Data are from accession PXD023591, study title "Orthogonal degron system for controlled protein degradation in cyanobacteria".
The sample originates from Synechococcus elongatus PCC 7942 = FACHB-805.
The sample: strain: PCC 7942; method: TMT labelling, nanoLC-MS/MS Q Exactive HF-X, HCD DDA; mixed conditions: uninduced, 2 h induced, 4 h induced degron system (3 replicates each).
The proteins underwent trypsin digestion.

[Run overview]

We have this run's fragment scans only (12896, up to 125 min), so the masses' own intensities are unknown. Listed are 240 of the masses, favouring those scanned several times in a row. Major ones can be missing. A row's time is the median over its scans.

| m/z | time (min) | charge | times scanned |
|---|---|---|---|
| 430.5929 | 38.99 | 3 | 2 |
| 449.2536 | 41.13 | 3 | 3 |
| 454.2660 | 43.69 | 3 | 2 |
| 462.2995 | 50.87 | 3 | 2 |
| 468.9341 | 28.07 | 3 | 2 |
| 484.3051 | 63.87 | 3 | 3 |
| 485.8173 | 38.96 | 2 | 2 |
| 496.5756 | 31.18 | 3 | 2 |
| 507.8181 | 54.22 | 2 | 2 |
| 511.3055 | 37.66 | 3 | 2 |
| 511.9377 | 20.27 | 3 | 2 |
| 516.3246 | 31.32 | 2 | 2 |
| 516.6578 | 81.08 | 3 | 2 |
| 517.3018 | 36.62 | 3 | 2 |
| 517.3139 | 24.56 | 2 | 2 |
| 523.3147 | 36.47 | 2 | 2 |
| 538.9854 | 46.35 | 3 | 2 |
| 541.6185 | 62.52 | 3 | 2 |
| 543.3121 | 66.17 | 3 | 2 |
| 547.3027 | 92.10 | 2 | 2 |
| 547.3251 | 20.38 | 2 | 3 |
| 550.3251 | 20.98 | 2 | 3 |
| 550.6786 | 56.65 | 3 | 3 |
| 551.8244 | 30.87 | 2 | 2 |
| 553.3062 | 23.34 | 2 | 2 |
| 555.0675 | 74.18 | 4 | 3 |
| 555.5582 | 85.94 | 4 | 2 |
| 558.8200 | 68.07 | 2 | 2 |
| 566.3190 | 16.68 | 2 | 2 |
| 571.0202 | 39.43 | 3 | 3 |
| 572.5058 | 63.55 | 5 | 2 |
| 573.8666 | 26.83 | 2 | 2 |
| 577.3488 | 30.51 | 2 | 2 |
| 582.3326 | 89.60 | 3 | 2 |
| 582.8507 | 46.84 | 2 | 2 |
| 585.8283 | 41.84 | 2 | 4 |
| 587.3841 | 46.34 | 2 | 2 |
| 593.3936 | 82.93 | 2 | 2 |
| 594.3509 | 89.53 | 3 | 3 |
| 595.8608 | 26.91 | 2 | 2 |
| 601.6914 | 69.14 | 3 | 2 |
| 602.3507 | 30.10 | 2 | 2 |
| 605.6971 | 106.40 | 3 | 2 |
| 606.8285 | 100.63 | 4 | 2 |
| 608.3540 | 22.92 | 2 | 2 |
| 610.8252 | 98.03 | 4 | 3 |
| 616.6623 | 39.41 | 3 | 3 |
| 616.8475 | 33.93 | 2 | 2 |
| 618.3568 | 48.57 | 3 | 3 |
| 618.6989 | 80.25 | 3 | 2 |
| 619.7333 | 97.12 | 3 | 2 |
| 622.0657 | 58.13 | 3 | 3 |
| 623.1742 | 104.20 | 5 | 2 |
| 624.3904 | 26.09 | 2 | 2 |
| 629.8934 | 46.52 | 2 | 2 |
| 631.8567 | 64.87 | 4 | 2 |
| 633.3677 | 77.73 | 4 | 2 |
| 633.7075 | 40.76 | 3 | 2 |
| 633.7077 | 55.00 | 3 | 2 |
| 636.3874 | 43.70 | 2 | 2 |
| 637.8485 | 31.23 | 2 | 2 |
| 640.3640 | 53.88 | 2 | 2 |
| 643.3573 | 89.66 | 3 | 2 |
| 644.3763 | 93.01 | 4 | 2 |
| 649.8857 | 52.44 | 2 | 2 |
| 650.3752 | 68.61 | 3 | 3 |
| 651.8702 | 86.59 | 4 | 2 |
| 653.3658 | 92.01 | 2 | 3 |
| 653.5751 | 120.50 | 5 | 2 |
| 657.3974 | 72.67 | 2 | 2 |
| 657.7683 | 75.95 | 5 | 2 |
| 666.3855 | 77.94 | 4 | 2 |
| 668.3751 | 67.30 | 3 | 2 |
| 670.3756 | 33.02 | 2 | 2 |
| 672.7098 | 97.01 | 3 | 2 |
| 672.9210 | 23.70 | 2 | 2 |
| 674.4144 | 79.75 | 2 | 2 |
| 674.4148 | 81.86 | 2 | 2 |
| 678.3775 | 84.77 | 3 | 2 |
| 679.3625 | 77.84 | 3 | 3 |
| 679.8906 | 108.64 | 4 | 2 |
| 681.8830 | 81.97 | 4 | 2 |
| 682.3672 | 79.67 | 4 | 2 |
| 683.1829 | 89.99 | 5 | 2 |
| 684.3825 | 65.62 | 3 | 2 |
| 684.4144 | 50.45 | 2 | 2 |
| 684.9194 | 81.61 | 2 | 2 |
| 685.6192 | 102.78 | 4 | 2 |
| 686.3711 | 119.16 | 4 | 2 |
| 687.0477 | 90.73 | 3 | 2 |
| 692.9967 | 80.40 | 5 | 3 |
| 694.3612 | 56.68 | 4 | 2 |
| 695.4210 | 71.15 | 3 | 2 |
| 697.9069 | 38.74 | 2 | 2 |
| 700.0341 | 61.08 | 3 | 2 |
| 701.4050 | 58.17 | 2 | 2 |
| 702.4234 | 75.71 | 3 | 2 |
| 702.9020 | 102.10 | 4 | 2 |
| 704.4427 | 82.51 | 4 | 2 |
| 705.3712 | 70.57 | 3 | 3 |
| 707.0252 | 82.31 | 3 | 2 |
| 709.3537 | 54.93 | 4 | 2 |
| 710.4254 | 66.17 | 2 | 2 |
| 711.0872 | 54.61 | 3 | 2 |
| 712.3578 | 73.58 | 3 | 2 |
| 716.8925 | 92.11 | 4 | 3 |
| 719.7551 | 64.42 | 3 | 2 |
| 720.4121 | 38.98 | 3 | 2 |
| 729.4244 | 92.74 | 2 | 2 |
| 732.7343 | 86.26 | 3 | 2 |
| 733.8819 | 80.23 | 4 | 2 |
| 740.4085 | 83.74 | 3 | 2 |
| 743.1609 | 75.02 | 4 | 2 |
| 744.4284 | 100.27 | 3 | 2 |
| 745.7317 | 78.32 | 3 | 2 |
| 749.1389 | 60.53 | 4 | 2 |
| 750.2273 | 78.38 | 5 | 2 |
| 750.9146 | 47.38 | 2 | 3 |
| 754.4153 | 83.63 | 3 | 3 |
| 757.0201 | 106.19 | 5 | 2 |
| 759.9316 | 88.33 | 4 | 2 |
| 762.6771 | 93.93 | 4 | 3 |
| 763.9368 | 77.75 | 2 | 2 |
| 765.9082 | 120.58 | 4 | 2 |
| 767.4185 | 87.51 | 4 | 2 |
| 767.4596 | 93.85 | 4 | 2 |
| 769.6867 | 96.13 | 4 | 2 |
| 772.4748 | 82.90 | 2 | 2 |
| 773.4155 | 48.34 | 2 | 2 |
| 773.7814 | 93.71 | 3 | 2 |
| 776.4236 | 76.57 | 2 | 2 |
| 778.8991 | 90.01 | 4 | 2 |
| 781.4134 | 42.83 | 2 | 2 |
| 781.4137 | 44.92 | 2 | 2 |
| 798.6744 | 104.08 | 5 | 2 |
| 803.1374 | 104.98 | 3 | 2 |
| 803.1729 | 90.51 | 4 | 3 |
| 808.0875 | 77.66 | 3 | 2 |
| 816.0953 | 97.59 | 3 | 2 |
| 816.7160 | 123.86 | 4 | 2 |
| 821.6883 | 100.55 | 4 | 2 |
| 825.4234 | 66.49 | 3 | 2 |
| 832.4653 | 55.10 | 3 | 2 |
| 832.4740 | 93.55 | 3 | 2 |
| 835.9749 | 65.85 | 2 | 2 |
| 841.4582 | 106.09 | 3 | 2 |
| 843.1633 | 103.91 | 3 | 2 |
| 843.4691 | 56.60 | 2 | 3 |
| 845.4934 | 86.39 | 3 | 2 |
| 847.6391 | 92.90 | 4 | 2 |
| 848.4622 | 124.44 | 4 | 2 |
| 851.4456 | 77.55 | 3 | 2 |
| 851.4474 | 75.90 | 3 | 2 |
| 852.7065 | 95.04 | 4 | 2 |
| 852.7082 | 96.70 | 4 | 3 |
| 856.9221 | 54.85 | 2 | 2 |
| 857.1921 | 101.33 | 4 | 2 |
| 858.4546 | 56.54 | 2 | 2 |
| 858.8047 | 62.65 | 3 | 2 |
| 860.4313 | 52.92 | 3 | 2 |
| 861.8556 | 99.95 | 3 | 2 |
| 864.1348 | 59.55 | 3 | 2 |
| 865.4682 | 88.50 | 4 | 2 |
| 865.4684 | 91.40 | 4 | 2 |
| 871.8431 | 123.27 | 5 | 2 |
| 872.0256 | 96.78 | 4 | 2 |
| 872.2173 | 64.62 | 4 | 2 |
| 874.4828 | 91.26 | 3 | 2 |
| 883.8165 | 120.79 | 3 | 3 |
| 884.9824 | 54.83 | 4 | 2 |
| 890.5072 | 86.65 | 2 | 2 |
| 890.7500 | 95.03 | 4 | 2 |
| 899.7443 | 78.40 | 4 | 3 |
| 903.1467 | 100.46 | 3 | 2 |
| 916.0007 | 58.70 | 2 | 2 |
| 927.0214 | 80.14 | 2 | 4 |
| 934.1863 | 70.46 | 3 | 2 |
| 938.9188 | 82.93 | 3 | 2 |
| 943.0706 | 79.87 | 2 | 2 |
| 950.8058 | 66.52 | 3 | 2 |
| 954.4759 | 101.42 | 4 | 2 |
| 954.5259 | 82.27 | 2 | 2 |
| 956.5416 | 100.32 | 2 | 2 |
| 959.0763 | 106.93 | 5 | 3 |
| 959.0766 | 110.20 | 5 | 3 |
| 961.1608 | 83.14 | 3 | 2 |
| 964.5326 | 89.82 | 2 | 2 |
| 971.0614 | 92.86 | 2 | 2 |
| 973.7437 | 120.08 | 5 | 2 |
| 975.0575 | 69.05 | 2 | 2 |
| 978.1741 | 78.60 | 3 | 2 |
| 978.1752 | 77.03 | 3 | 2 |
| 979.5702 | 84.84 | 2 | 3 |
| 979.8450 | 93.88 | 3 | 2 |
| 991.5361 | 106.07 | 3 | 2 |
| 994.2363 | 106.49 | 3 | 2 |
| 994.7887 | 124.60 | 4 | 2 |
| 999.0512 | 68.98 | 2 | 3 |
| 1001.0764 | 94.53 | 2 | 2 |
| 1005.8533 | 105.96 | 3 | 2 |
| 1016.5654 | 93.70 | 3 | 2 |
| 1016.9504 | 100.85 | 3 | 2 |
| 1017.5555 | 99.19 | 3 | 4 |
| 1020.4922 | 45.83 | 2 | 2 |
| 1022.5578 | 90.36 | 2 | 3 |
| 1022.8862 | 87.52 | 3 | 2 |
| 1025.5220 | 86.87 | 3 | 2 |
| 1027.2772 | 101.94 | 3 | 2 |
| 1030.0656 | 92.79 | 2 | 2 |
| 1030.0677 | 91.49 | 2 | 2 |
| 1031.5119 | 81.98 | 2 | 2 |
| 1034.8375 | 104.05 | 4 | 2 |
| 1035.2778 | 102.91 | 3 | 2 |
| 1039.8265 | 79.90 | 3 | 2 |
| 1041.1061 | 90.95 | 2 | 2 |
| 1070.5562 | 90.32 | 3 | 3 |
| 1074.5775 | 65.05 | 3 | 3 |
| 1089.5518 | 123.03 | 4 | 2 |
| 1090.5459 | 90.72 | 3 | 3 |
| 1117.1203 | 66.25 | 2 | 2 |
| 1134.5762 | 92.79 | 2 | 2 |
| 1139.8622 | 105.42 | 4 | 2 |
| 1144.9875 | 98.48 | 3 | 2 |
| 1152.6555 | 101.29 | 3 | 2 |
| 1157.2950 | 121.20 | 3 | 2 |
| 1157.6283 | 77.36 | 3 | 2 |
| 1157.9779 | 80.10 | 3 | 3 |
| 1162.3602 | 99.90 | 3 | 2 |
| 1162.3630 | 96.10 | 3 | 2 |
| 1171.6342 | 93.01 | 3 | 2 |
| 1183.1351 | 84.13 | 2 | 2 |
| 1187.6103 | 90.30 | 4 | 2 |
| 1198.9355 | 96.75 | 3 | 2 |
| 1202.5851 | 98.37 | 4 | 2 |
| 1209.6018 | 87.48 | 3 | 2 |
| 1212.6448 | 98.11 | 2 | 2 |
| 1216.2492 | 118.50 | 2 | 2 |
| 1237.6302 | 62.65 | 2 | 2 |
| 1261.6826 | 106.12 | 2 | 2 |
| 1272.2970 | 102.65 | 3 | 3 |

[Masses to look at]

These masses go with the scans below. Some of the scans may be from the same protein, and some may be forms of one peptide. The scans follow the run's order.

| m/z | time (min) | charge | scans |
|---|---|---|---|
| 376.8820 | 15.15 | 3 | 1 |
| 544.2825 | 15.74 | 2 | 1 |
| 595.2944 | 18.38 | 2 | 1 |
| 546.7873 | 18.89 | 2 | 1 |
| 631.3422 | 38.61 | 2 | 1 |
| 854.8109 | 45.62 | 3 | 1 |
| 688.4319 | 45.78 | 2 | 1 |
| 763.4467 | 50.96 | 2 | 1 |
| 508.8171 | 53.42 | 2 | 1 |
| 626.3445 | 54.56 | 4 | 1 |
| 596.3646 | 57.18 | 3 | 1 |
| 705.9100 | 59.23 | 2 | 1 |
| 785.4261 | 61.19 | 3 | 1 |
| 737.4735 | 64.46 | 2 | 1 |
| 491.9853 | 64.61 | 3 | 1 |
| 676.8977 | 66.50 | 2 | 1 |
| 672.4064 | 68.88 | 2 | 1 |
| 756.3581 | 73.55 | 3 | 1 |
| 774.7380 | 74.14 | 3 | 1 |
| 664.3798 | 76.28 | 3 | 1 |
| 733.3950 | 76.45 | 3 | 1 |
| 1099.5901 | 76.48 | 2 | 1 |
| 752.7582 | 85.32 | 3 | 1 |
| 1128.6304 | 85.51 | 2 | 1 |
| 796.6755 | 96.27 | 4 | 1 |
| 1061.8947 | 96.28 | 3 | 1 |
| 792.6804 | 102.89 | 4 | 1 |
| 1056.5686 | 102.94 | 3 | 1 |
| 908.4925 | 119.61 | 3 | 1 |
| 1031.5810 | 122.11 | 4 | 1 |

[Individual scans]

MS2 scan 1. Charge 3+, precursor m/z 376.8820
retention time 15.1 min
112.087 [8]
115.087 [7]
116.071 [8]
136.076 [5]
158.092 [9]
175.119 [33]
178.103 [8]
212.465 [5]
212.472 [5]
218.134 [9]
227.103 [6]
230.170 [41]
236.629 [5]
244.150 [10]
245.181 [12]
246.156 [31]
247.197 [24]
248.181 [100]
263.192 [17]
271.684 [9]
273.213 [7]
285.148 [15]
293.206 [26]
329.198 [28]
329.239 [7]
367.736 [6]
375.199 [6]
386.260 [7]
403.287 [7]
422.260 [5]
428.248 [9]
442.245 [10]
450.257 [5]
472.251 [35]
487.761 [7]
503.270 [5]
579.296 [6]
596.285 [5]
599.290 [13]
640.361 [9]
Suggested sequence: [TMT6plex]-VGRDPEAR (confident)
Annotation: cleaved tag at 230.17, y(4) at 472.25, y(1) at 175.12, y(2) at 246.16, b(4)++ at 329.20, b(6)++ at 442.25, b(4)-NH3 at 640.36, y(1)-NH3 at 158.09, b(3)++ at 271.68, imm. R-NH3 at 112.09, b(2) at 386.26, b(1) at 329.24, y(3) at 375.20, y(4)++ at 236.63

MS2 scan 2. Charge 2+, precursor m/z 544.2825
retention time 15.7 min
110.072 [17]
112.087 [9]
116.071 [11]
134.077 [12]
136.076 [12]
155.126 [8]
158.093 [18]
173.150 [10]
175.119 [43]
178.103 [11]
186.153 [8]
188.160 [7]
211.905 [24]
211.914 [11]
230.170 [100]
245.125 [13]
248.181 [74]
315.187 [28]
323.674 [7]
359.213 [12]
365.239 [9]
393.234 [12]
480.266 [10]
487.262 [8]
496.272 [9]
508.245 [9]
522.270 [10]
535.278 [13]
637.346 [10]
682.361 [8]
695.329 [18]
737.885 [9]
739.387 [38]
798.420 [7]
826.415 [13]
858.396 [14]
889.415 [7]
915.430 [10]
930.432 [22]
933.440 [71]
Suggested sequence: [TMT6plex]-YSTTGSSR (confident)
Annotation: cleaved tag at 230.17, y(1) at 175.12, b(5) at 739.39, y(1)-NH3 at 158.09, y(7) at 695.33, b(6) at 826.42, y(2)-NH3 at 245.13, parent-H2O++ at 535.28, b(1) at 393.23, imm. Y at 136.08, b(2) at 480.27, imm. R-NH3 at 112.09, a(1) at 365.24, b(4) at 682.36, a(6) at 798.42

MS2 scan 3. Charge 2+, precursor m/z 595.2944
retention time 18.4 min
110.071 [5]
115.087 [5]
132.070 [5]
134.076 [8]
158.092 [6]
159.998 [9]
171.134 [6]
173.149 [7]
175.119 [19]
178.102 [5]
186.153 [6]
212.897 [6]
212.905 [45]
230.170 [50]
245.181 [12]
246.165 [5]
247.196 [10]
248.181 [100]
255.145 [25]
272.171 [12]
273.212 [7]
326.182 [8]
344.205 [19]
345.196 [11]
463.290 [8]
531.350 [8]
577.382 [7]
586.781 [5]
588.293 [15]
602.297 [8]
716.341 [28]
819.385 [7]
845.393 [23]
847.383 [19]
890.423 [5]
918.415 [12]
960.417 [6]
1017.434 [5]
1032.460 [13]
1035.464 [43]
Suggested sequence: [TMT6plex]-DQEGGMAPR (confident)
Annotation: cleaved tag at 230.17, b(5) at 716.34, y(2)-NH3 at 255.15, y(8) at 845.39, b(6) at 847.38, y(1) at 175.12, y(6) at 588.29, b(7) at 918.42, y(2) at 272.17, b(1) at 345.20, y(3)-NH3 at 326.18, b(3) at 602.30, a(6) at 819.39, y(1)-NH3 at 158.09, a(7) at 890.42, parent-NH3++ at 586.78

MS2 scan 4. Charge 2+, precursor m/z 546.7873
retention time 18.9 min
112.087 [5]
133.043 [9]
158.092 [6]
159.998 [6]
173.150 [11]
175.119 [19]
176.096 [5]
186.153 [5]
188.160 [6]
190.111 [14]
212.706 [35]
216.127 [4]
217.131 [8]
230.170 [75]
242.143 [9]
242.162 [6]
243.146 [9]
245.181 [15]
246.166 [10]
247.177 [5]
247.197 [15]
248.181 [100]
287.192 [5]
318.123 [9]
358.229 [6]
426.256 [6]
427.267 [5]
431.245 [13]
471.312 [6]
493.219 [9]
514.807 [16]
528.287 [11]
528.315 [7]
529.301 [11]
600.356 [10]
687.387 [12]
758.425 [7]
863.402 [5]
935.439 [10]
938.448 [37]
Suggested sequence: [TMT6plex]-GAIESAC[Carbamidomethyl]R (confident)
Annotation: cleaved tag at 230.17, y(1) at 175.12, b(5) at 687.39, b(4) at 600.36, imm. C(cam) at 133.04, y(2)-NH3 at 318.12, y(4) at 493.22, b(6) at 758.43, y(1)-NH3 at 158.09, b(3) at 471.31, b(2) at 358.23, b(1) at 287.19, imm. R-NH3 at 112.09

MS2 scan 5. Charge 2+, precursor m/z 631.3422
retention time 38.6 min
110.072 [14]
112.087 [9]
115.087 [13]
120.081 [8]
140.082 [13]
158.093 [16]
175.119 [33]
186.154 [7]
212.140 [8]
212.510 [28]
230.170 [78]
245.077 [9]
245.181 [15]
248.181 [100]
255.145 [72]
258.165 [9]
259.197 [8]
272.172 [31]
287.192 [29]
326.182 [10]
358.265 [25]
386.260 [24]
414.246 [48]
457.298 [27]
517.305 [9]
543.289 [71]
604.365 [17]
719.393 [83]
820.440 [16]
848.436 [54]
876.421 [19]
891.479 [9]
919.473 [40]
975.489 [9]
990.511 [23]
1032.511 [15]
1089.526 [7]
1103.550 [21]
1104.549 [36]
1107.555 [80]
Suggested sequence: [TMT6plex]-GVAFDEAAPR (confident)
Annotation: b(5) at 719.39, cleaved tag at 230.17, y(2)-NH3 at 255.15, y(5) at 543.29, b(6) at 848.44, y(4) at 414.25, b(7) at 919.47, y(1) at 175.12, y(2) at 272.17, b(1) at 287.19, b(3) at 457.30, a(2) at 358.27, b(2) at 386.26, b(8) at 990.51, y(8) at 876.42, b(4) at 604.37, a(6) at 820.44, y(1)-NH3 at 158.09, y(3)-NH3 at 326.18, imm. R-NH3 at 112.09, a(7) at 891.48, internal DE at 245.08, y(9) at 975.49, imm. F at 120.08, a(1) at 259.20

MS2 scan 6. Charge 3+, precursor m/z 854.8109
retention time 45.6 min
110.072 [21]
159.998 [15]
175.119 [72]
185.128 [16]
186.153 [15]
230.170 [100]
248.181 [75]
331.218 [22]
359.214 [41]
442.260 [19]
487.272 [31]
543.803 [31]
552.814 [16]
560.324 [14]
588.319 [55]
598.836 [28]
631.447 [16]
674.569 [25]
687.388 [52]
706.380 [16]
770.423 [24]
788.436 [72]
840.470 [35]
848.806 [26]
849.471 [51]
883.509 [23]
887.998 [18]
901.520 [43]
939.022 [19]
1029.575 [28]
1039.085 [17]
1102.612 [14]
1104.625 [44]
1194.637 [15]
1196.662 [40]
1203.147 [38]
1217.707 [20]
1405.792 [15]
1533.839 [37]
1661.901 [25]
Suggested sequence: [TMT6plex]-EQTVTIQGASTLSQEEVK[TMT6plex]R (confident)
Annotation: cleaved tag at 230.17, b(5) at 788.44, y(1) at 175.12, b(3) at 588.32, b(4) at 687.39, y(7) at 1104.63, b(6) at 901.52, b(1) at 359.21, y(12) at 1533.84, b(2) at 487.27, y(7)-H2O++ at 543.80, b(7) at 1029.58, parent-H2O+++ at 848.81, y(13) at 1661.90, b(5)-H2O at 770.42, b(6)-H2O at 883.51, a(1) at 331.22, y(8) at 1217.71, y(14)++ at 888.00, y(3) at 631.45, y(7)++ at 552.81, y(10) at 1405.79, a(3) at 560.32, y(18)++ at 1102.61

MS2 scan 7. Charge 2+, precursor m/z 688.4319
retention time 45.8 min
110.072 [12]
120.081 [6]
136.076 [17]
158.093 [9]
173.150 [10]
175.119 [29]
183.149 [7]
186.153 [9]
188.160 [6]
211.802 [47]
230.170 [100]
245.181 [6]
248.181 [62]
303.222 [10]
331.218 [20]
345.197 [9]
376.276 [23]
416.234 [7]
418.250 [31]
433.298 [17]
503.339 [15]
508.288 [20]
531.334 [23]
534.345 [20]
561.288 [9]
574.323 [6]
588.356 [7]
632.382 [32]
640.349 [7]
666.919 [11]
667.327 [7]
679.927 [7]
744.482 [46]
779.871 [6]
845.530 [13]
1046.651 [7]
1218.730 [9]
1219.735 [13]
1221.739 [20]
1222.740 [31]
Suggested sequence: [TMT6plex]-TSITPLTGK[TMT6plex] (confident)
Annotation: cleaved tag at 230.17, y(5) at 744.48, b(4) at 632.38, b(2) at 418.25, b(3) at 531.33, y(1) at 376.28, y(3) at 534.35, b(1) at 331.22, y(2) at 433.30, a(3) at 503.34, y(6) at 845.53, a(1) at 303.22

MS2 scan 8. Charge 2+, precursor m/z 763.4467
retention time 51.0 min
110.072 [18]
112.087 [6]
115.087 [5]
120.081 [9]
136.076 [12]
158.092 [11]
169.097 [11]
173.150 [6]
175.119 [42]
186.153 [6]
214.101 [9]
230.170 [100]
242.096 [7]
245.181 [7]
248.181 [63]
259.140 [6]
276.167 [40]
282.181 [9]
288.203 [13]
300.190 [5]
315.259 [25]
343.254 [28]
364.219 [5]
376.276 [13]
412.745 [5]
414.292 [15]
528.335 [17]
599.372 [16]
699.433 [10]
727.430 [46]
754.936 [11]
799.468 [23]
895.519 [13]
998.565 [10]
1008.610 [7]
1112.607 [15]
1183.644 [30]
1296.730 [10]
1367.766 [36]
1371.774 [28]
Suggested sequence: [TMT6plex]-IANAQPALLETR (confident)
Annotation: cleaved tag at 230.17, b(5) at 727.43, y(1) at 175.12, y(2) at 276.17, y(11) at 1183.64, b(1) at 343.25, a(1) at 315.26, y(7) at 799.47, b(3) at 528.34, b(4) at 599.37, b(2) at 414.29, y(10) at 1112.61, b(7) at 895.52, y(1)-NH3 at 158.09, parent-NH3++ at 754.94, internal PA at 169.10, a(5) at 699.43, y(9) at 998.57, internal PAL at 282.18, b(8) at 1008.61, y(2)-NH3 at 259.14, imm. R-NH3 at 112.09

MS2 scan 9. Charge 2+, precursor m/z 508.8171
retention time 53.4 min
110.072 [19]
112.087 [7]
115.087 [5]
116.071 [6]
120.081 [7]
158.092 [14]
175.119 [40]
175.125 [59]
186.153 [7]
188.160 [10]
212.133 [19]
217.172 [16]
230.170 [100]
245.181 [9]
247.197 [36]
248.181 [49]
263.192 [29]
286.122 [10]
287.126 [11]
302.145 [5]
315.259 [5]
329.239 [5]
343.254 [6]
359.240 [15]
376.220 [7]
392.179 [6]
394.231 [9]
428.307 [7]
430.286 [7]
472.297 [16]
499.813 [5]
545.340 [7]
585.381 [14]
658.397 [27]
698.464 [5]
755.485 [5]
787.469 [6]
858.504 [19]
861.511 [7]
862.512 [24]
Suggested sequence: [TMT6plex]-LELLGSR (confident)
Annotation: cleaved tag at 230.17, y(1) at 175.12, b(2) at 472.30, y(1)-NH3 at 158.09, b(3) at 585.38, imm. R-NH3 at 112.09, y(5) at 545.34, b(1) at 343.25, y(3)-NH3 at 302.15, b(4) at 698.46, parent-H2O++ at 499.81, a(1) at 315.26, b(5) at 755.49

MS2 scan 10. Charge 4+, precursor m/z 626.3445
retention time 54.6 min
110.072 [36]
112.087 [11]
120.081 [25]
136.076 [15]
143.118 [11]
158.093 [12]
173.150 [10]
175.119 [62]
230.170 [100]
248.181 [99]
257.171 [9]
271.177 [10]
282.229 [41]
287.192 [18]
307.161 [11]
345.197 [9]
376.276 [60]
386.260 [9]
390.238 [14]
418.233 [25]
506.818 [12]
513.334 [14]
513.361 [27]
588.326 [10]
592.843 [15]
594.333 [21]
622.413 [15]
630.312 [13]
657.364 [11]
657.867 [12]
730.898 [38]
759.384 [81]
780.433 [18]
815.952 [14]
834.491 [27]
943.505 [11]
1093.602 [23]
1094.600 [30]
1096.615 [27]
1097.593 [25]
Suggested sequence: [TMT6plex]-GQESAGIAVFEGDRVMLHK[TMT6plex] (confident)
Annotation: cleaved tag at 230.17, b(6) at 759.38, y(1) at 376.28, y(10)++ at 730.90, imm. H at 110.07, imm. F at 120.08, b(1) at 287.19, y(11)++ at 780.43, y(8)++ at 592.84, y(12)++ at 815.95, y(2) at 513.33, y(9)++ isotope at 657.87, y(6)++ at 506.82, imm. R-NH3 at 112.09, y(9)++ at 657.36, b(8) at 943.51, y(2)++ at 257.17

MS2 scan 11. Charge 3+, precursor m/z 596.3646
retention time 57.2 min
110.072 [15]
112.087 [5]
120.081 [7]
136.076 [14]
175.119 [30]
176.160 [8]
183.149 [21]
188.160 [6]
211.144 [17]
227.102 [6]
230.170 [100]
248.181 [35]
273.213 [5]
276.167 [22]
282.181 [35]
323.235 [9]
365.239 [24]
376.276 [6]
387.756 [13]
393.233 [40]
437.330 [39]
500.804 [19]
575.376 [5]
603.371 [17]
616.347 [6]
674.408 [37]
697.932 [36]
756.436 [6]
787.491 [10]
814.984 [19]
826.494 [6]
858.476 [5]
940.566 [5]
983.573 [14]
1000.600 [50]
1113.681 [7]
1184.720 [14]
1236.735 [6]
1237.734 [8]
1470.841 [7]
Suggested sequence: [TMT6plex]-YPIAIPEEIK[TMT6plex]R (confident)
Annotation: cleaved tag at 230.17, y(6) at 1000.60, b(1) at 393.23, b(4) at 674.41, y(10)++ at 697.93, internal PIA at 282.18, y(1) at 175.12, a(1) at 365.24, internal PI-CO at 183.15, y(6)++ at 500.80, internal PI at 211.14, b(3) at 603.37, y(8) at 1184.72, imm. Y at 136.08, y(6)-NH3 at 983.57, y(4)++ at 387.76, b(5) at 787.49, y(3)++ at 323.24, y(7) at 1113.68, internal PE at 227.10, a(3) at 575.38, imm. R-NH3 at 112.09

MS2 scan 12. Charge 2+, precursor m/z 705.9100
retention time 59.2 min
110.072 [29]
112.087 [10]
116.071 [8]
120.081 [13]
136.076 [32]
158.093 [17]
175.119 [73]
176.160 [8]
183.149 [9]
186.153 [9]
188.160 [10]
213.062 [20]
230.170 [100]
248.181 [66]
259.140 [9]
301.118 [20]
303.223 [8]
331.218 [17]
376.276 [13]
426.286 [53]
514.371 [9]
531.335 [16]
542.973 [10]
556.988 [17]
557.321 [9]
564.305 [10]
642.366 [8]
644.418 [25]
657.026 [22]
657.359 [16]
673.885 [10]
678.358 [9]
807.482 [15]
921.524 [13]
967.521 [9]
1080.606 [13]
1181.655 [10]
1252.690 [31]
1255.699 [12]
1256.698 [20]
Suggested sequence: [TMT6plex]-TLSLYNTLTR (confident)
Annotation: cleaved tag at 230.17, y(1) at 175.12, imm. Y at 136.08, b(4) at 644.42, y(1)-NH3 at 158.09, b(1) at 331.22, b(3) at 531.34, b(5) at 807.48, y(9) at 1080.61, b(6) at 921.52, imm. R-NH3 at 112.09, y(8) at 967.52, y(2)-NH3 at 259.14, a(1) at 303.22

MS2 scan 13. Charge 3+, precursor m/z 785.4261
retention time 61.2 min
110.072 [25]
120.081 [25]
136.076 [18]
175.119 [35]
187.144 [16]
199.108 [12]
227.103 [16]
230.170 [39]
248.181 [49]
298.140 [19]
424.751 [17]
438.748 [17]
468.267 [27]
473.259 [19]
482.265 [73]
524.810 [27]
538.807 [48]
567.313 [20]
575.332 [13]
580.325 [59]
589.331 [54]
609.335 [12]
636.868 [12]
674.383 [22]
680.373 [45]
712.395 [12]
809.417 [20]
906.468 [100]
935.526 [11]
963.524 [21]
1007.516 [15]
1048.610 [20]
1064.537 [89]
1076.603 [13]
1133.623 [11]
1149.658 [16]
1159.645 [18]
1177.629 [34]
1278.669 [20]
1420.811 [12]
Suggested sequence: [TMT6plex]-RSQGAFSLTIGTPEALYGTR (confident)
Annotation: y(8) at 906.47, y(10) at 1064.54, b(7)++ at 482.27, b(9)-H2O++ at 580.33, b(9)++ at 589.33, b(8)++ at 538.81, y(6) at 680.37, cleaved tag at 230.17, y(1) at 175.12, imm. F at 120.08, b(11)++ at 674.38, b(7) at 963.52, y(7) at 809.42, y(12) at 1278.67, a(8) at 1048.61, b(7)-H2O++ at 473.26, internal PEA at 298.14, imm. Y at 136.08, b(9)-H2O at 1159.65, b(6)++ at 438.75, internal PE at 227.10, y(9) at 1007.52, b(8) at 1076.60, b(5)-NH3 at 712.40, y(5) at 609.34, internal TP at 199.11, b(10)-H2O++ at 636.87, a(7) at 935.53

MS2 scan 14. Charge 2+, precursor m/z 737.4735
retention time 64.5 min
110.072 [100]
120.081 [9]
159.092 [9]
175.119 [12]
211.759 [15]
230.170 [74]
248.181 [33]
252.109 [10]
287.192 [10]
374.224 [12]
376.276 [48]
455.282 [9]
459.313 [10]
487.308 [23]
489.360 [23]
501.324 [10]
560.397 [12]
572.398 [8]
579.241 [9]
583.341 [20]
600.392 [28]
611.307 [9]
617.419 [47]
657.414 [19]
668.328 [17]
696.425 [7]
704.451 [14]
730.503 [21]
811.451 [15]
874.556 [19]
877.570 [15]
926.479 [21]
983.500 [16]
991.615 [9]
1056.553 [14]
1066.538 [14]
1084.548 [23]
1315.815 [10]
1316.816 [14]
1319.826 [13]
Suggested sequence: [TMT6plex]-GSLIGISGALK[TMT6plex] (confident)
Annotation: cleaved tag at 230.17, y(1) at 376.28, y(4) at 617.42, b(4) at 600.39, y(2) at 489.36, b(3) at 487.31, y(7) at 874.56, b(5) at 657.41, y(5) at 704.45, y(3) at 560.40, b(2) at 374.22, a(3) at 459.31, b(1) at 287.19, a(4) at 572.40

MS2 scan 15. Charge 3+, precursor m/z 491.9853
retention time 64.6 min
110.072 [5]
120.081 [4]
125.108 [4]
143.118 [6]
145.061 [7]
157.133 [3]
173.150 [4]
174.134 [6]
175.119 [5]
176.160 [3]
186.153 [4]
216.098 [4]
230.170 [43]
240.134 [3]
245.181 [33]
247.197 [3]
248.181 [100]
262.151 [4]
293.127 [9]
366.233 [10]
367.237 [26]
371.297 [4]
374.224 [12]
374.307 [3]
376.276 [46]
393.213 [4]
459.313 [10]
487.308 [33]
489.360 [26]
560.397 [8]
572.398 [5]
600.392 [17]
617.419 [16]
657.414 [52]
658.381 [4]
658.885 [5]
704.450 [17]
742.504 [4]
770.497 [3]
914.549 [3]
The same neutral mass as scan 14, in a different charge state and at about the same time. Shared peaks include that scan's b(3), b(4), b(5), y(1), y(2), y(3), y(4) and y(5).
Suggested sequence: [TMT6plex]-GSLIGISGALK[TMT6plex] (confident)
Annotation: b(5) at 657.41, y(1) at 376.28, cleaved tag at 230.17, b(3) at 487.31, y(2)++ at 245.18, y(2) at 489.36, b(4) at 600.39, y(5) at 704.45, y(4) at 617.42, b(2) at 374.22, a(3) at 459.31, y(3) at 560.40, internal SG at 145.06, a(4) at 572.40, a(6) at 742.50, internal SGA at 216.10, b(8) at 914.55, b(6) at 770.50

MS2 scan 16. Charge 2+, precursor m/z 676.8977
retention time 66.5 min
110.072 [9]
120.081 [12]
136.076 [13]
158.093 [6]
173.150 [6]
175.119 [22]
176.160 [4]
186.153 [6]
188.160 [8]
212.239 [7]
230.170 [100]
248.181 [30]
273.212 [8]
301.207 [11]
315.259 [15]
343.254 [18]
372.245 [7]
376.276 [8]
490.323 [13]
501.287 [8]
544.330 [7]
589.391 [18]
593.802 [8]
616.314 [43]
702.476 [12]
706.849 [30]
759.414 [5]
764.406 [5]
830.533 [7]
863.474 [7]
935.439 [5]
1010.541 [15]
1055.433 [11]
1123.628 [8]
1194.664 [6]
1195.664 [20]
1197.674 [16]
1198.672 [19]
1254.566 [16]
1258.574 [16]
Suggested sequence: [TMT6plex]-LFVLQANYR (confident)
Annotation: cleaved tag at 230.17, y(1) at 175.12, b(3) at 589.39, b(1) at 343.25, y(8) at 1010.54, a(1) at 315.26, imm. Y at 136.08, b(2) at 490.32, imm. F at 120.08, b(4) at 702.48, b(5) at 830.53, y(7) at 863.47, y(1)-NH3 at 158.09, y(6) at 764.41

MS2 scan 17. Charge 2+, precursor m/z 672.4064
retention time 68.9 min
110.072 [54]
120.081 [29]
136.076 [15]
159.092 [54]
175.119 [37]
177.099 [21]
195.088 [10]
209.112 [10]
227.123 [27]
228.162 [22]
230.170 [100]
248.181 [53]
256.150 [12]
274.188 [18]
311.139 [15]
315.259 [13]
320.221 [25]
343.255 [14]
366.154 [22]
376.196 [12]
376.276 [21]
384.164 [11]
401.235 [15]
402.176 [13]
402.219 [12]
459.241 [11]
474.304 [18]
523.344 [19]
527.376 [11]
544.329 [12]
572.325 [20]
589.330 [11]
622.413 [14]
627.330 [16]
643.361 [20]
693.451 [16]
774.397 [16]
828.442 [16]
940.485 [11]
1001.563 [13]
Suggested sequence: [TMT6plex]-IAIIDDSIVR (confident)
Annotation: cleaved tag at 230.17, y(1) at 175.12, y(4) at 474.30, y(2) at 274.19, b(1) at 343.26, a(1) at 315.26, y(9) at 1001.56, y(5) at 589.33, b(3) at 527.38

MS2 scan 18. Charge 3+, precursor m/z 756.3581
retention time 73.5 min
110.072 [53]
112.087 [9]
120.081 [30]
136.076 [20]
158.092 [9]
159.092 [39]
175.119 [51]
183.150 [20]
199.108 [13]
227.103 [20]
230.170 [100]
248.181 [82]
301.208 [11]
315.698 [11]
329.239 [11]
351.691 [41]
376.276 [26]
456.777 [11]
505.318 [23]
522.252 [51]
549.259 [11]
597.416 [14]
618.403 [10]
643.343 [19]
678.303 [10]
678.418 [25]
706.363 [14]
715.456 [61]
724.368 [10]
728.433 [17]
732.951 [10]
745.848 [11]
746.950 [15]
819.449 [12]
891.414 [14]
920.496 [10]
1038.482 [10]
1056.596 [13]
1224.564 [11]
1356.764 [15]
Suggested sequence: [TMT6plex]-SRNDEPDWFNVEMWGR (confident)
Annotation: cleaved tag at 230.17, y(1) at 175.12, b(7)++ at 522.25, b(4)++ at 351.69, imm. W at 159.09, imm. F at 120.08, y(7) at 891.41, b(10)++ at 745.85, y(9) at 1224.56, y(4) at 549.26, y(5) at 678.30, y(8) at 1038.48, imm. R-NH3 at 112.09, y(1)-NH3 at 158.09
Looks chimeric with: [TMT6plex]-SEM[Oxidation]LLTMADC[Carbamidomethyl]GVPIEK[TMT6plex], charge 3, m/z 756.73; its peaks: y(1) at 376.28, y(2) at 505.32, y(3) at 618.40, b(4) at 706.36, y(4) at 715.46, b(5) at 819.45, b(6) at 920.50

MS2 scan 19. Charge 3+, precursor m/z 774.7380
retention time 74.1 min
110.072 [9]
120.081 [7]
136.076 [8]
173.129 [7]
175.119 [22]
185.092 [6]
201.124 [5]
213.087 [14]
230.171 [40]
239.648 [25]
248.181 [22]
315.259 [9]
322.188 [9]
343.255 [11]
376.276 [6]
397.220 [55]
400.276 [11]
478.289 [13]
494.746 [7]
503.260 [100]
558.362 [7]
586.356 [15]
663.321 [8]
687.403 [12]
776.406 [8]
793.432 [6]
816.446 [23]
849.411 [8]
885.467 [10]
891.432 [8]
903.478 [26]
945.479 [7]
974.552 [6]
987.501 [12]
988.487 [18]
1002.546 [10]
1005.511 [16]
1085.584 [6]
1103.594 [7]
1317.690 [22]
Suggested sequence: [TMT6plex]-LGWTESVTVDPDLSDRFR (confident)
Annotation: y(8)++ at 503.26, y(6)++ at 397.22, cleaved tag at 230.17, b(6) at 903.48, y(3)++ at 239.65, b(5) at 816.45, y(1) at 175.12, b(10) at 1317.69, y(8)-NH3 at 988.49, y(8) at 1005.51, b(3) at 586.36, internal DP at 213.09, y(3) at 478.29, b(4) at 687.40, y(8)-H2O at 987.50, b(1) at 343.26, b(2) at 400.28, b(6)-H2O at 885.47, b(7) at 1002.55, y(2) at 322.19, a(1) at 315.26, y(6)-NH3 at 776.41, y(7)-NH3 at 891.43, y(5)-NH3 at 663.32, internal VT-CO at 173.13, imm. F at 120.08, a(3) at 558.36, y(8)-NH3++ at 494.75, b(8) at 1103.59, b(8)-H2O at 1085.58, a(7) at 974.55, y(6) at 793.43, internal DP-CO at 185.09, internal VT at 201.12

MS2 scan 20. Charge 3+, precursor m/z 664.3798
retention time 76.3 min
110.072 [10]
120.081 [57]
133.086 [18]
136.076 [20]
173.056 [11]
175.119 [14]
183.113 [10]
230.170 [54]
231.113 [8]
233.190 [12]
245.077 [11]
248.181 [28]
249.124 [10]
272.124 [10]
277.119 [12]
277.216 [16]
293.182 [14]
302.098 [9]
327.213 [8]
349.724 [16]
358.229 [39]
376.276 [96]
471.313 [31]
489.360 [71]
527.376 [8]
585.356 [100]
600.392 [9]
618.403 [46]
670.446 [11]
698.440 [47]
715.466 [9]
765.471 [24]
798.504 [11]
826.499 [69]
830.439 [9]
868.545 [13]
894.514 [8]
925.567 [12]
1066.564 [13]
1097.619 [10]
Suggested sequence: [TMT6plex]-QLNLQVGDEFEIK[TMT6plex] (confident)
Annotation: b(3) at 585.36, y(1) at 376.28, y(2) at 489.36, b(5) at 826.50, imm. F at 120.08, cleaved tag at 230.17, b(4) at 698.44, y(3) at 618.40, b(1) at 358.23, b(2) at 471.31, y(4) at 765.47, y(7) at 1066.56, b(6) at 925.57, internal EF at 277.12, a(4) at 670.45, internal GD at 173.06, internal DE at 245.08, a(5) at 798.50, internal EF-CO at 249.12, internal VGD at 272.12, b(8) at 1097.62, y(3)-H2O at 600.39, internal GDE at 302.10, y(5) at 894.51

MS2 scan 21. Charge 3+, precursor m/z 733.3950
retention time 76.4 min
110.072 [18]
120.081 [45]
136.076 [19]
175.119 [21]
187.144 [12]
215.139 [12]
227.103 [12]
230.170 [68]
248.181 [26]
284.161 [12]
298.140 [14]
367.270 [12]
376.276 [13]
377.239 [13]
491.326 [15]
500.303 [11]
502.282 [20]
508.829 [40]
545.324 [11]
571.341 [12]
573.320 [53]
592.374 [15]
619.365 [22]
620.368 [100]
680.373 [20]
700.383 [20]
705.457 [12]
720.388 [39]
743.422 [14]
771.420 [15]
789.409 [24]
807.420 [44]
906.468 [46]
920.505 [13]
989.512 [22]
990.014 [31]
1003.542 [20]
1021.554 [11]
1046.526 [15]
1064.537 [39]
Against scan 13, this peptide measures about 156.09 Da lighter. Recurring here: scan 13's y(1), y(6), y(8) and y(10). Shifted by that mass: that scan's b(7) to 807.42 (b(6) here), b(8) to 920.51 (b(7) here).
Suggested sequence: [TMT6plex]-SQGAFSLTIGTPEALYGTR (confident)
Annotation: cleaved tag at 230.17, b(4) at 573.32, y(8) at 906.47, imm. F at 120.08, b(6) at 807.42, b(5) at 720.39, y(10) at 1064.54, b(6)-H2O at 789.41, y(9)-H2O at 989.51, y(1) at 175.12, b(8)-H2O at 1003.54, y(6) at 680.37, b(3) at 502.28, imm. Y at 136.08, y(10)-H2O at 1046.53, internal PEA at 298.14, b(7) at 920.51, internal LT at 215.14, internal LT-CO at 187.14, internal PE at 227.10, a(4) at 545.32, b(8) at 1021.55

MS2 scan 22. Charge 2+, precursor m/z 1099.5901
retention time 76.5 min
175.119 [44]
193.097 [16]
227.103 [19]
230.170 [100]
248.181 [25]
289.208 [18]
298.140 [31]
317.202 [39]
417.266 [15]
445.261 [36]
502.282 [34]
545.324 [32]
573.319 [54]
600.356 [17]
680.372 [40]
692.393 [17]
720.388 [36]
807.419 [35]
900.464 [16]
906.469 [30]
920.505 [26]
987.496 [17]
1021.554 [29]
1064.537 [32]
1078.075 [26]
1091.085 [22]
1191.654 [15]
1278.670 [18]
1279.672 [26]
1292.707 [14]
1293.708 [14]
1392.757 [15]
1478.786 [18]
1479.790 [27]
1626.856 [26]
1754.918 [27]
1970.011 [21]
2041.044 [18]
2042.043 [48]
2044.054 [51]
The same neutral mass as scan 21, in a different charge state and at about the same time. Recurring here: that scan's b(5), b(6), b(7), b(8), y(1), y(6), y(8) and y(10).
Suggested sequence: [TMT6plex]-SQGAFSLTIGTPEALYGTR (confident)
Annotation: cleaved tag at 230.17, b(4) at 573.32, y(1) at 175.12, y(6) at 680.37, b(1) at 317.20, b(5) at 720.39, b(2) at 445.26, b(6) at 807.42, b(3) at 502.28, a(4) at 545.32, y(10) at 1064.54, internal PEA at 298.14, y(8) at 906.47, b(8) at 1021.55, y(14) isotope at 1479.79, b(7) at 920.51, y(12) isotope at 1279.67, internal PE at 227.10, y(12) at 1278.67, y(14) at 1478.79, a(1) at 289.21, a(5) at 692.39, a(2) at 417.27, b(10) at 1191.65, b(11) isotope at 1293.71, b(11) at 1292.71

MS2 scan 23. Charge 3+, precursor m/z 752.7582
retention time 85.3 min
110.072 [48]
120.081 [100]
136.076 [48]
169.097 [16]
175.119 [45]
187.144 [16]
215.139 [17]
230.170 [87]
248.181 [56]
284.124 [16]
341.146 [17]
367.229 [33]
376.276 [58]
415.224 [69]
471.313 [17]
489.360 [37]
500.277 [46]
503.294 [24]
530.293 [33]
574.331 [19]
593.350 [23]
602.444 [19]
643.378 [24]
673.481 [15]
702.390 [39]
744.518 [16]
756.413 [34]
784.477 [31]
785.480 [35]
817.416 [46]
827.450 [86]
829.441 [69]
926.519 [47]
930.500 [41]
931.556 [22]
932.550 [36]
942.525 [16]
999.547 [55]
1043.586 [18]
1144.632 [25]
Suggested sequence: [TMT6plex]-HYLADLGITLIDQAGGITR (confident)
Annotation: cleaved tag at 230.17, b(5)++ at 415.22, b(5) at 829.44, b(7) at 999.55, imm. Y at 136.08, imm. H at 110.07, y(8) at 817.42, b(7)++ at 500.28, y(1) at 175.12, y(9) at 930.50, y(7) at 702.39, b(1) at 367.23, b(2) at 530.29, y(11) at 1144.63, y(5) at 503.29, b(3) at 643.38, y(6) at 574.33, y(10) at 1043.59, internal IT at 215.14, internal IT-CO at 187.14, b(6) at 942.53
Looks chimeric with: [TMT6plex]-QIIAEFPADGPAAAAILK[TMT6plex], charge 3, m/z 752.11; its peaks: y(1) at 376.28, b(2) at 471.31, y(2) at 489.36, y(3) at 602.44, y(4) at 673.48, y(5) at 744.52, b(5) at 784.48

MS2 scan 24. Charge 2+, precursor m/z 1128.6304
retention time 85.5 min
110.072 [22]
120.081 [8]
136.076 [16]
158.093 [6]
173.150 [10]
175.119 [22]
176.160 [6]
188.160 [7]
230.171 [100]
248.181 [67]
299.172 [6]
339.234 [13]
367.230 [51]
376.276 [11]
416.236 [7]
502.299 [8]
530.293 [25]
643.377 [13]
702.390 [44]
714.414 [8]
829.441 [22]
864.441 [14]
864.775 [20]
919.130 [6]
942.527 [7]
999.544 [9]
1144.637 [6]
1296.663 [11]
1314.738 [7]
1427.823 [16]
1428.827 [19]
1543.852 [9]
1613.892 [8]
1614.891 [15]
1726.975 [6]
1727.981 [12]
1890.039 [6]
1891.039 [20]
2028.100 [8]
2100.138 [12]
The same neutral mass as scan 23, in a different charge state and at about the same time. Shared peaks include scan 23's b(2), b(3), b(5), b(6), b(7), y(1), y(7) and y(11).
Suggested sequence: [TMT6plex]-HYLADLGITLIDQAGGITR (confident)
Annotation: cleaved tag at 230.17, b(1) at 367.23, y(7) at 702.39, b(2) at 530.29, y(1) at 175.12, imm. H at 110.07, b(5) at 829.44, y(14) isotope at 1428.83, imm. Y at 136.08, y(14) at 1427.82, b(3) at 643.38, a(1) at 339.23, y(17) isotope at 1727.98, b(7) at 999.54, b(4) at 714.41, a(2) at 502.30, y(16) at 1613.89, b(6) at 942.53, y(13) at 1314.74, internal AGGI at 299.17, y(17) at 1726.98, y(1)-NH3 at 158.09, y(11) at 1144.64, y(18) at 1890.04

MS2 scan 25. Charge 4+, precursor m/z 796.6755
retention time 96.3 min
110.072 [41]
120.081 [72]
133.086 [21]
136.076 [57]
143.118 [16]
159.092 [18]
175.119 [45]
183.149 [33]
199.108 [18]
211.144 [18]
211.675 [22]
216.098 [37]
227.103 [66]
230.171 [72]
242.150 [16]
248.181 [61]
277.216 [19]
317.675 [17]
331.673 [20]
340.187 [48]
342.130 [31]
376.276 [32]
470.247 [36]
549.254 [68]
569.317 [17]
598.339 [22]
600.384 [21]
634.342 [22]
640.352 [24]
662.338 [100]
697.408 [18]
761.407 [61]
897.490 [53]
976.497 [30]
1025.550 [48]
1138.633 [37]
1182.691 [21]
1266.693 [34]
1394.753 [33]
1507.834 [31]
Suggested sequence: [TMT6plex]-DM[Oxidation]GLVSQVFDPEILQQLQGSLAVGHTR (confident)
Annotation: b(4) at 662.34, imm. F at 120.08, cleaved tag at 230.17, b(3) at 549.25, internal PE at 227.10, b(5) at 761.41, y(9) at 897.49, internal PEI at 340.19, y(10) at 1025.55, y(1) at 175.12, imm. H at 110.07, internal SQ at 216.10, y(11) at 1138.63, y(4) at 470.25, y(12) at 1266.69, y(13) at 1394.75, y(14) at 1507.83, internal DPE at 342.13, b(7) at 976.50, y(6) at 640.35, a(4) at 634.34, b(4)-CH4SO at 598.34, internal PE-CO at 199.11, b(5)-CH4SO at 697.41, y(5) at 569.32, internal LQ at 242.15

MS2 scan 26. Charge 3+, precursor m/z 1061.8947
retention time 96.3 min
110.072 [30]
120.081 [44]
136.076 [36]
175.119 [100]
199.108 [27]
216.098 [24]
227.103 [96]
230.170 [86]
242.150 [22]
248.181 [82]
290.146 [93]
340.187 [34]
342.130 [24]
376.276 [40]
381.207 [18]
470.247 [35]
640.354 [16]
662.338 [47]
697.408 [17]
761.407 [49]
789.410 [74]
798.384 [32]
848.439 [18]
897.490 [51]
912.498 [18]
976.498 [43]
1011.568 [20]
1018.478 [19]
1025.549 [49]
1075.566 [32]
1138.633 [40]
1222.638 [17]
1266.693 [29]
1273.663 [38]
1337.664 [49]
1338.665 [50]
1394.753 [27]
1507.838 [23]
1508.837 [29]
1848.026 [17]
Same neutral mass as scan 25, at another charge and at about the same time. Shared peaks include that scan's y(4), y(6), y(9), y(10), y(11), y(12), y(13) and y(14).
Suggested sequence: [TMT6plex]-DM[Oxidation]GLVSQVFDPEILQQLQGSLAVGHTR (confident)
Annotation: y(1) at 175.12, internal PE at 227.10, cleaved tag at 230.17, y(9) at 897.49, b(10) isotope at 1338.67, b(5) at 761.41, b(10) at 1337.66, y(10) at 1025.55, b(4) at 662.34, imm. F at 120.08, b(7) at 976.50, y(11) at 1138.63, b(10)-CH4SO at 1273.66, y(4) at 470.25, internal PEI at 340.19, b(8) at 1075.57, imm. H at 110.07, y(14) isotope at 1508.84, y(12) at 1266.69, y(13) at 1394.75, internal PE-CO at 199.11, internal SQ at 216.10, internal DPE at 342.13, y(14) at 1507.84, internal LQ at 242.15, b(8)-CH4SO at 1011.57, b(7)-CH4SO at 912.50, b(6) at 848.44, b(5)-CH4SO at 697.41, b(9) at 1222.64, y(6) at 640.35

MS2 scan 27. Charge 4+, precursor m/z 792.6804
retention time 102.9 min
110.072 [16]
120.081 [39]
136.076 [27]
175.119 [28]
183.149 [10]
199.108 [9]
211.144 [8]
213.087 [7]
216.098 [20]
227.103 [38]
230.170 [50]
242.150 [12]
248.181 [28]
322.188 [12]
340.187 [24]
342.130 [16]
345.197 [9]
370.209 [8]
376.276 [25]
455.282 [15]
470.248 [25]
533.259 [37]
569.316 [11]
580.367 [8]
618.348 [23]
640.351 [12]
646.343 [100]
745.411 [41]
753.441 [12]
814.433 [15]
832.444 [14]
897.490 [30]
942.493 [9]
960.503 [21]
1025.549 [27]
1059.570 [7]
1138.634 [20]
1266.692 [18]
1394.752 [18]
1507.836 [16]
Relative to scan 26, the neutral mass is about 15.97 Da lighter. Recurring here: that scan's y(4), y(6), y(9), y(10), y(11), y(12), y(13) and y(14).
Suggested sequence: [TMT6plex]-DMGLVSQVFDPEILQQLQGSLAVGHTR (probable)
Annotation: b(4) at 646.34, cleaved tag at 230.17, b(5) at 745.41, imm. F at 120.08, internal PE at 227.10, b(3) at 533.26, y(9) at 897.49, y(1) at 175.12, y(10) at 1025.55, y(4) at 470.25, internal PEI at 340.19, a(4) at 618.35, b(7) at 960.50, internal SQ at 216.10, y(11) at 1138.63, y(13) at 1394.75, y(12) at 1266.69, y(14) at 1507.84, imm. H at 110.07, internal DPE at 342.13, b(6)-H2O at 814.43, b(6) at 832.44, internal LQ at 242.15, y(6) at 640.35, y(7) at 753.44, y(5) at 569.32, internal PE-CO at 199.11, b(1) at 345.20, b(7)-H2O at 942.49, internal LQQ at 370.21, b(8) at 1059.57, internal DP at 213.09

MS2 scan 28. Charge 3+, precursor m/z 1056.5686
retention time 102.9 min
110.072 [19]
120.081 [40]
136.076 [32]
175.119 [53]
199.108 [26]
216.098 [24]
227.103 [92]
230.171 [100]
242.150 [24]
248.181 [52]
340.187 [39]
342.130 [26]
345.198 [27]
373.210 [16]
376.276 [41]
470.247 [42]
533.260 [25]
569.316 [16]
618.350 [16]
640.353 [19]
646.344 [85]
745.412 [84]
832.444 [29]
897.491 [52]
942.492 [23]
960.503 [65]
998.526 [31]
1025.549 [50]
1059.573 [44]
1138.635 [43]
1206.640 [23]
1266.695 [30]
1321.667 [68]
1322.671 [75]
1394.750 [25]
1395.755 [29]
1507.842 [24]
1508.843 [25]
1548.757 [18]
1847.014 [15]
The same neutral mass as scan 27, in a different charge state and at about the same time. Shared peaks include that scan's y(5), y(6), y(9), y(10), y(11), y(12), y(13) and y(14).
Suggested sequence: [TMT6plex]-DMGLVSQVFDPEILQQLQGSLAVGHTR (confident)
Annotation: cleaved tag at 230.17, internal PE at 227.10, b(4) at 646.34, b(5) at 745.41, b(10) isotope at 1322.67, b(10) at 1321.67, b(7) at 960.50, y(1) at 175.12, y(9) at 897.49, y(10) at 1025.55, b(8) at 1059.57, y(11) at 1138.64, y(4) at 470.25, imm. F at 120.08, internal PEI at 340.19, y(12) at 1266.70, y(13) isotope at 1395.76, b(6) at 832.44, b(1) at 345.20, internal PE-CO at 199.11, internal DPE at 342.13, y(13) at 1394.75, y(14) isotope at 1508.84, b(3) at 533.26, internal SQ at 216.10, y(14) at 1507.84, internal LQ at 242.15, b(7)-H2O at 942.49, b(9) at 1206.64, imm. H at 110.07, y(6) at 640.35, a(4) at 618.35, y(5) at 569.32, y(17) at 1847.01

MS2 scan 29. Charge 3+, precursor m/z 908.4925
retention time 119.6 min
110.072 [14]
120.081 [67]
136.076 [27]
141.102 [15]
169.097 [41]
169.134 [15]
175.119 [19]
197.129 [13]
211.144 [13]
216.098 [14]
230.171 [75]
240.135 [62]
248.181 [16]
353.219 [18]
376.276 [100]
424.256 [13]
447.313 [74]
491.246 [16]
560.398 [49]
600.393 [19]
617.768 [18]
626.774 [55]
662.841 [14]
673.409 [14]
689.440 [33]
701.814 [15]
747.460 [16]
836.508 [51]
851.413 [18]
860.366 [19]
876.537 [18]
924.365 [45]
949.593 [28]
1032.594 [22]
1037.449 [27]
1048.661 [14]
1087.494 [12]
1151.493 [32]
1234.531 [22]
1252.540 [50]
Suggested sequence: [TMT6plex]-MAM[Oxidation]DDDLNTPAALAVLFELAK[TMT6plex] (possible) or [TMT6plex]-M[Oxidation]AMDDDLNTPAALAVLFELAK[TMT6plex] (possible)
Annotation for the first candidate: y(1) at 376.28, cleaved tag at 230.17, y(2) at 447.31, imm. F at 120.08, internal PAA at 240.14, y(5) at 836.51, b(9) at 1252.54, y(3) at 560.40, b(6) at 924.37, internal PA at 169.10, y(4) at 689.44, b(8) at 1151.49, y(6) at 949.59, b(7) at 1037.45, b(9)-H2O at 1234.53, b(6)-CH4SO at 860.37, internal PAAL at 353.22, internal PA-CO at 141.10, internal NT at 216.10, y(7) at 1048.66, internal PAALA at 424.26, b(8)-CH4SO at 1087.49

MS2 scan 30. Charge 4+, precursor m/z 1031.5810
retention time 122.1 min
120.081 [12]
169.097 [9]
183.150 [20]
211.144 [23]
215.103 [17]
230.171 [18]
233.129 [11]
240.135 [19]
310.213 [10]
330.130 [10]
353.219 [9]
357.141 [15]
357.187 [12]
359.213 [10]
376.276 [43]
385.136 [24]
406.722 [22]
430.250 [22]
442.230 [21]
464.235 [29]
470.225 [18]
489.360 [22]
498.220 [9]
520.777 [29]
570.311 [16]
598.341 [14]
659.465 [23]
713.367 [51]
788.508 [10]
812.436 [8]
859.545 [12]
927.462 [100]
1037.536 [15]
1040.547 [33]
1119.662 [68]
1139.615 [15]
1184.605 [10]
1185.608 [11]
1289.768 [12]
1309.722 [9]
Suggested sequence: [TMT6plex]-EAPADVDLVLGVPDSGIPAAIGFSEALGIPYAEGLIK[TMT6plex] (probable)
Annotation: b(7) at 927.46, y(8) at 1119.66, b(5) at 713.37, y(1) at 376.28, b(8) at 1040.55, internal IP at 211.14, y(4) at 659.47, b(2) at 430.25, y(2) at 489.36, internal IP-CO at 183.15, internal APA at 240.14, cleaved tag at 230.17, internal PDSGI at 470.23, internal DV at 215.10, b(9) at 1139.62, internal PDSG at 357.14, b(4) at 598.34, y(6) at 859.55, y(10) at 1289.77, imm. F at 120.08, y(5) at 788.51, b(1) at 359.21, internal DVD at 330.13, b(11) at 1309.72, internal AP at 169.10, internal PADVD at 498.22, internal IPAA at 353.22, b(6) at 812.44

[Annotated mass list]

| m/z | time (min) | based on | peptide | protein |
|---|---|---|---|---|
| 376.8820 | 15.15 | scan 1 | [TMT6plex]-VGRDPEAR | Single-stranded DNA-binding protein (Q31RI6) |
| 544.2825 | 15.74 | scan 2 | [TMT6plex]-YSTTGSSR | purF |
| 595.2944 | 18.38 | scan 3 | [TMT6plex]-DQEGGMAPR | Single-stranded DNA-binding protein (Q31RI6) |
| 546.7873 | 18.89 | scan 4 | [TMT6plex]-GAIESAC[Carbamidomethyl]R | purF |
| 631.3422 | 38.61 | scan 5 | [TMT6plex]-GVAFDEAAPR | Transcriptional regulator AbrB (Q31LS0) |
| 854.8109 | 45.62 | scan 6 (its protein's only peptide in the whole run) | [TMT6plex]-EQTVTIQGASTLSQEEVK[TMT6plex]R | dnaK3 (or a close relative) (rests on one peptide) |
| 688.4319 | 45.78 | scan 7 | [TMT6plex]-TSITPLTGK[TMT6plex] | Transcriptional regulator AbrB (Q31LS0) |
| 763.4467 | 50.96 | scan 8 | [TMT6plex]-IANAQPALLETR | purF |
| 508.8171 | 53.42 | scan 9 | [TMT6plex]-LELLGSR | Single-stranded DNA-binding protein (Q31RI6) |
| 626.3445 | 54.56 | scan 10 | [TMT6plex]-GQESAGIAVFEGDRVMLHK[TMT6plex] | purF |
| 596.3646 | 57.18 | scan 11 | [TMT6plex]-YPIAIPEEIK[TMT6plex]R | purF |
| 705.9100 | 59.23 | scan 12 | [TMT6plex]-TLSLYNTLTR | cysS |
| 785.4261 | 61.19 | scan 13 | [TMT6plex]-RSQGAFSLTIGTPEALYGTR | purF |
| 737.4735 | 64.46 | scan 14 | [TMT6plex]-GSLIGISGALK[TMT6plex] | Single-stranded DNA-binding protein (Q31RI6) |
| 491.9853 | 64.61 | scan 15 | [TMT6plex]-GSLIGISGALK[TMT6plex] | Single-stranded DNA-binding protein (Q31RI6) |
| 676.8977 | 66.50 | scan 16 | [TMT6plex]-LFVLQANYR | cysS |
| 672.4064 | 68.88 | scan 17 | [TMT6plex]-IAIIDDSIVR | purF |
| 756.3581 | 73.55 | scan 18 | [TMT6plex]-SRNDEPDWFNVEMWGR | Single-stranded DNA-binding protein (Q31RI6) |
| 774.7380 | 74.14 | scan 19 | [TMT6plex]-LGWTESVTVDPDLSDRFR | cysS |
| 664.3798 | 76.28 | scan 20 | [TMT6plex]-QLNLQVGDEFEIK[TMT6plex] | Transcriptional regulator AbrB (Q31LS0) |
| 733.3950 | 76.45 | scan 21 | [TMT6plex]-SQGAFSLTIGTPEALYGTR | purF |
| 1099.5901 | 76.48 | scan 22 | [TMT6plex]-SQGAFSLTIGTPEALYGTR | purF |
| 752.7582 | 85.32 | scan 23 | [TMT6plex]-HYLADLGITLIDQAGGITR | cysS |
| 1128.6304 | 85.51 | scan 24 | [TMT6plex]-HYLADLGITLIDQAGGITR | cysS |
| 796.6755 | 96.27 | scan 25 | [TMT6plex]-DM[Oxidation]GLVSQVFDPEILQQLQGSLAVGHTR | purF |
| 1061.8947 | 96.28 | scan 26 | [TMT6plex]-DM[Oxidation]GLVSQVFDPEILQQLQGSLAVGHTR | purF |
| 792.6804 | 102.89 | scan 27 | [TMT6plex]-DMGLVSQVFDPEILQQLQGSLAVGHTR | purF |
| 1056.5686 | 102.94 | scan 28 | [TMT6plex]-DMGLVSQVFDPEILQQLQGSLAVGHTR | purF |
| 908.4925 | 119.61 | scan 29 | [TMT6plex]-MAM[Oxidation]DDDLNTPAALAVLFELAK[TMT6plex] (site uncertain) | cysS |
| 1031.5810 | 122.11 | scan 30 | [TMT6plex]-EAPADVDLVLGVPDSGIPAAIGFSEALGIPYAEGLIK[TMT6plex] | purF |

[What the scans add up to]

- Scans 1, 3, 9, 14, 15 and 18: 5 peptides of Single-stranded DNA-binding protein (Synpcc7942_0301, Q31RI6). These scans cover residues 12-19, 38-53, 65-75, 97-103 and 105-113 of its 120 residues.
- Scans 2, 4, 8, 10, 11, 13, 17, 21, 22, 25, 26, 27, 28 and 30: 10 peptides of Amidophosphoribosyltransferase (purF, Q55038). These scans cover residues 54-119, 173-200, 301-337, 373-382 and 473-483 of its 493 residues.
- Scans 5, 7 and 20: 3 peptides of Transcriptional regulator AbrB (Synpcc7942_1969, Q31LS0). These scans cover residues 2-10, 58-67 and 93-105 of its 125 residues.
- Scans 12, 16, 19, 23, 24 and 29: 5 peptides of Cysteine--tRNA ligase (cysS, Q31MM7). These scans cover residues 2-11, 297-305, 339-377 and 456-474 of its 478 residues.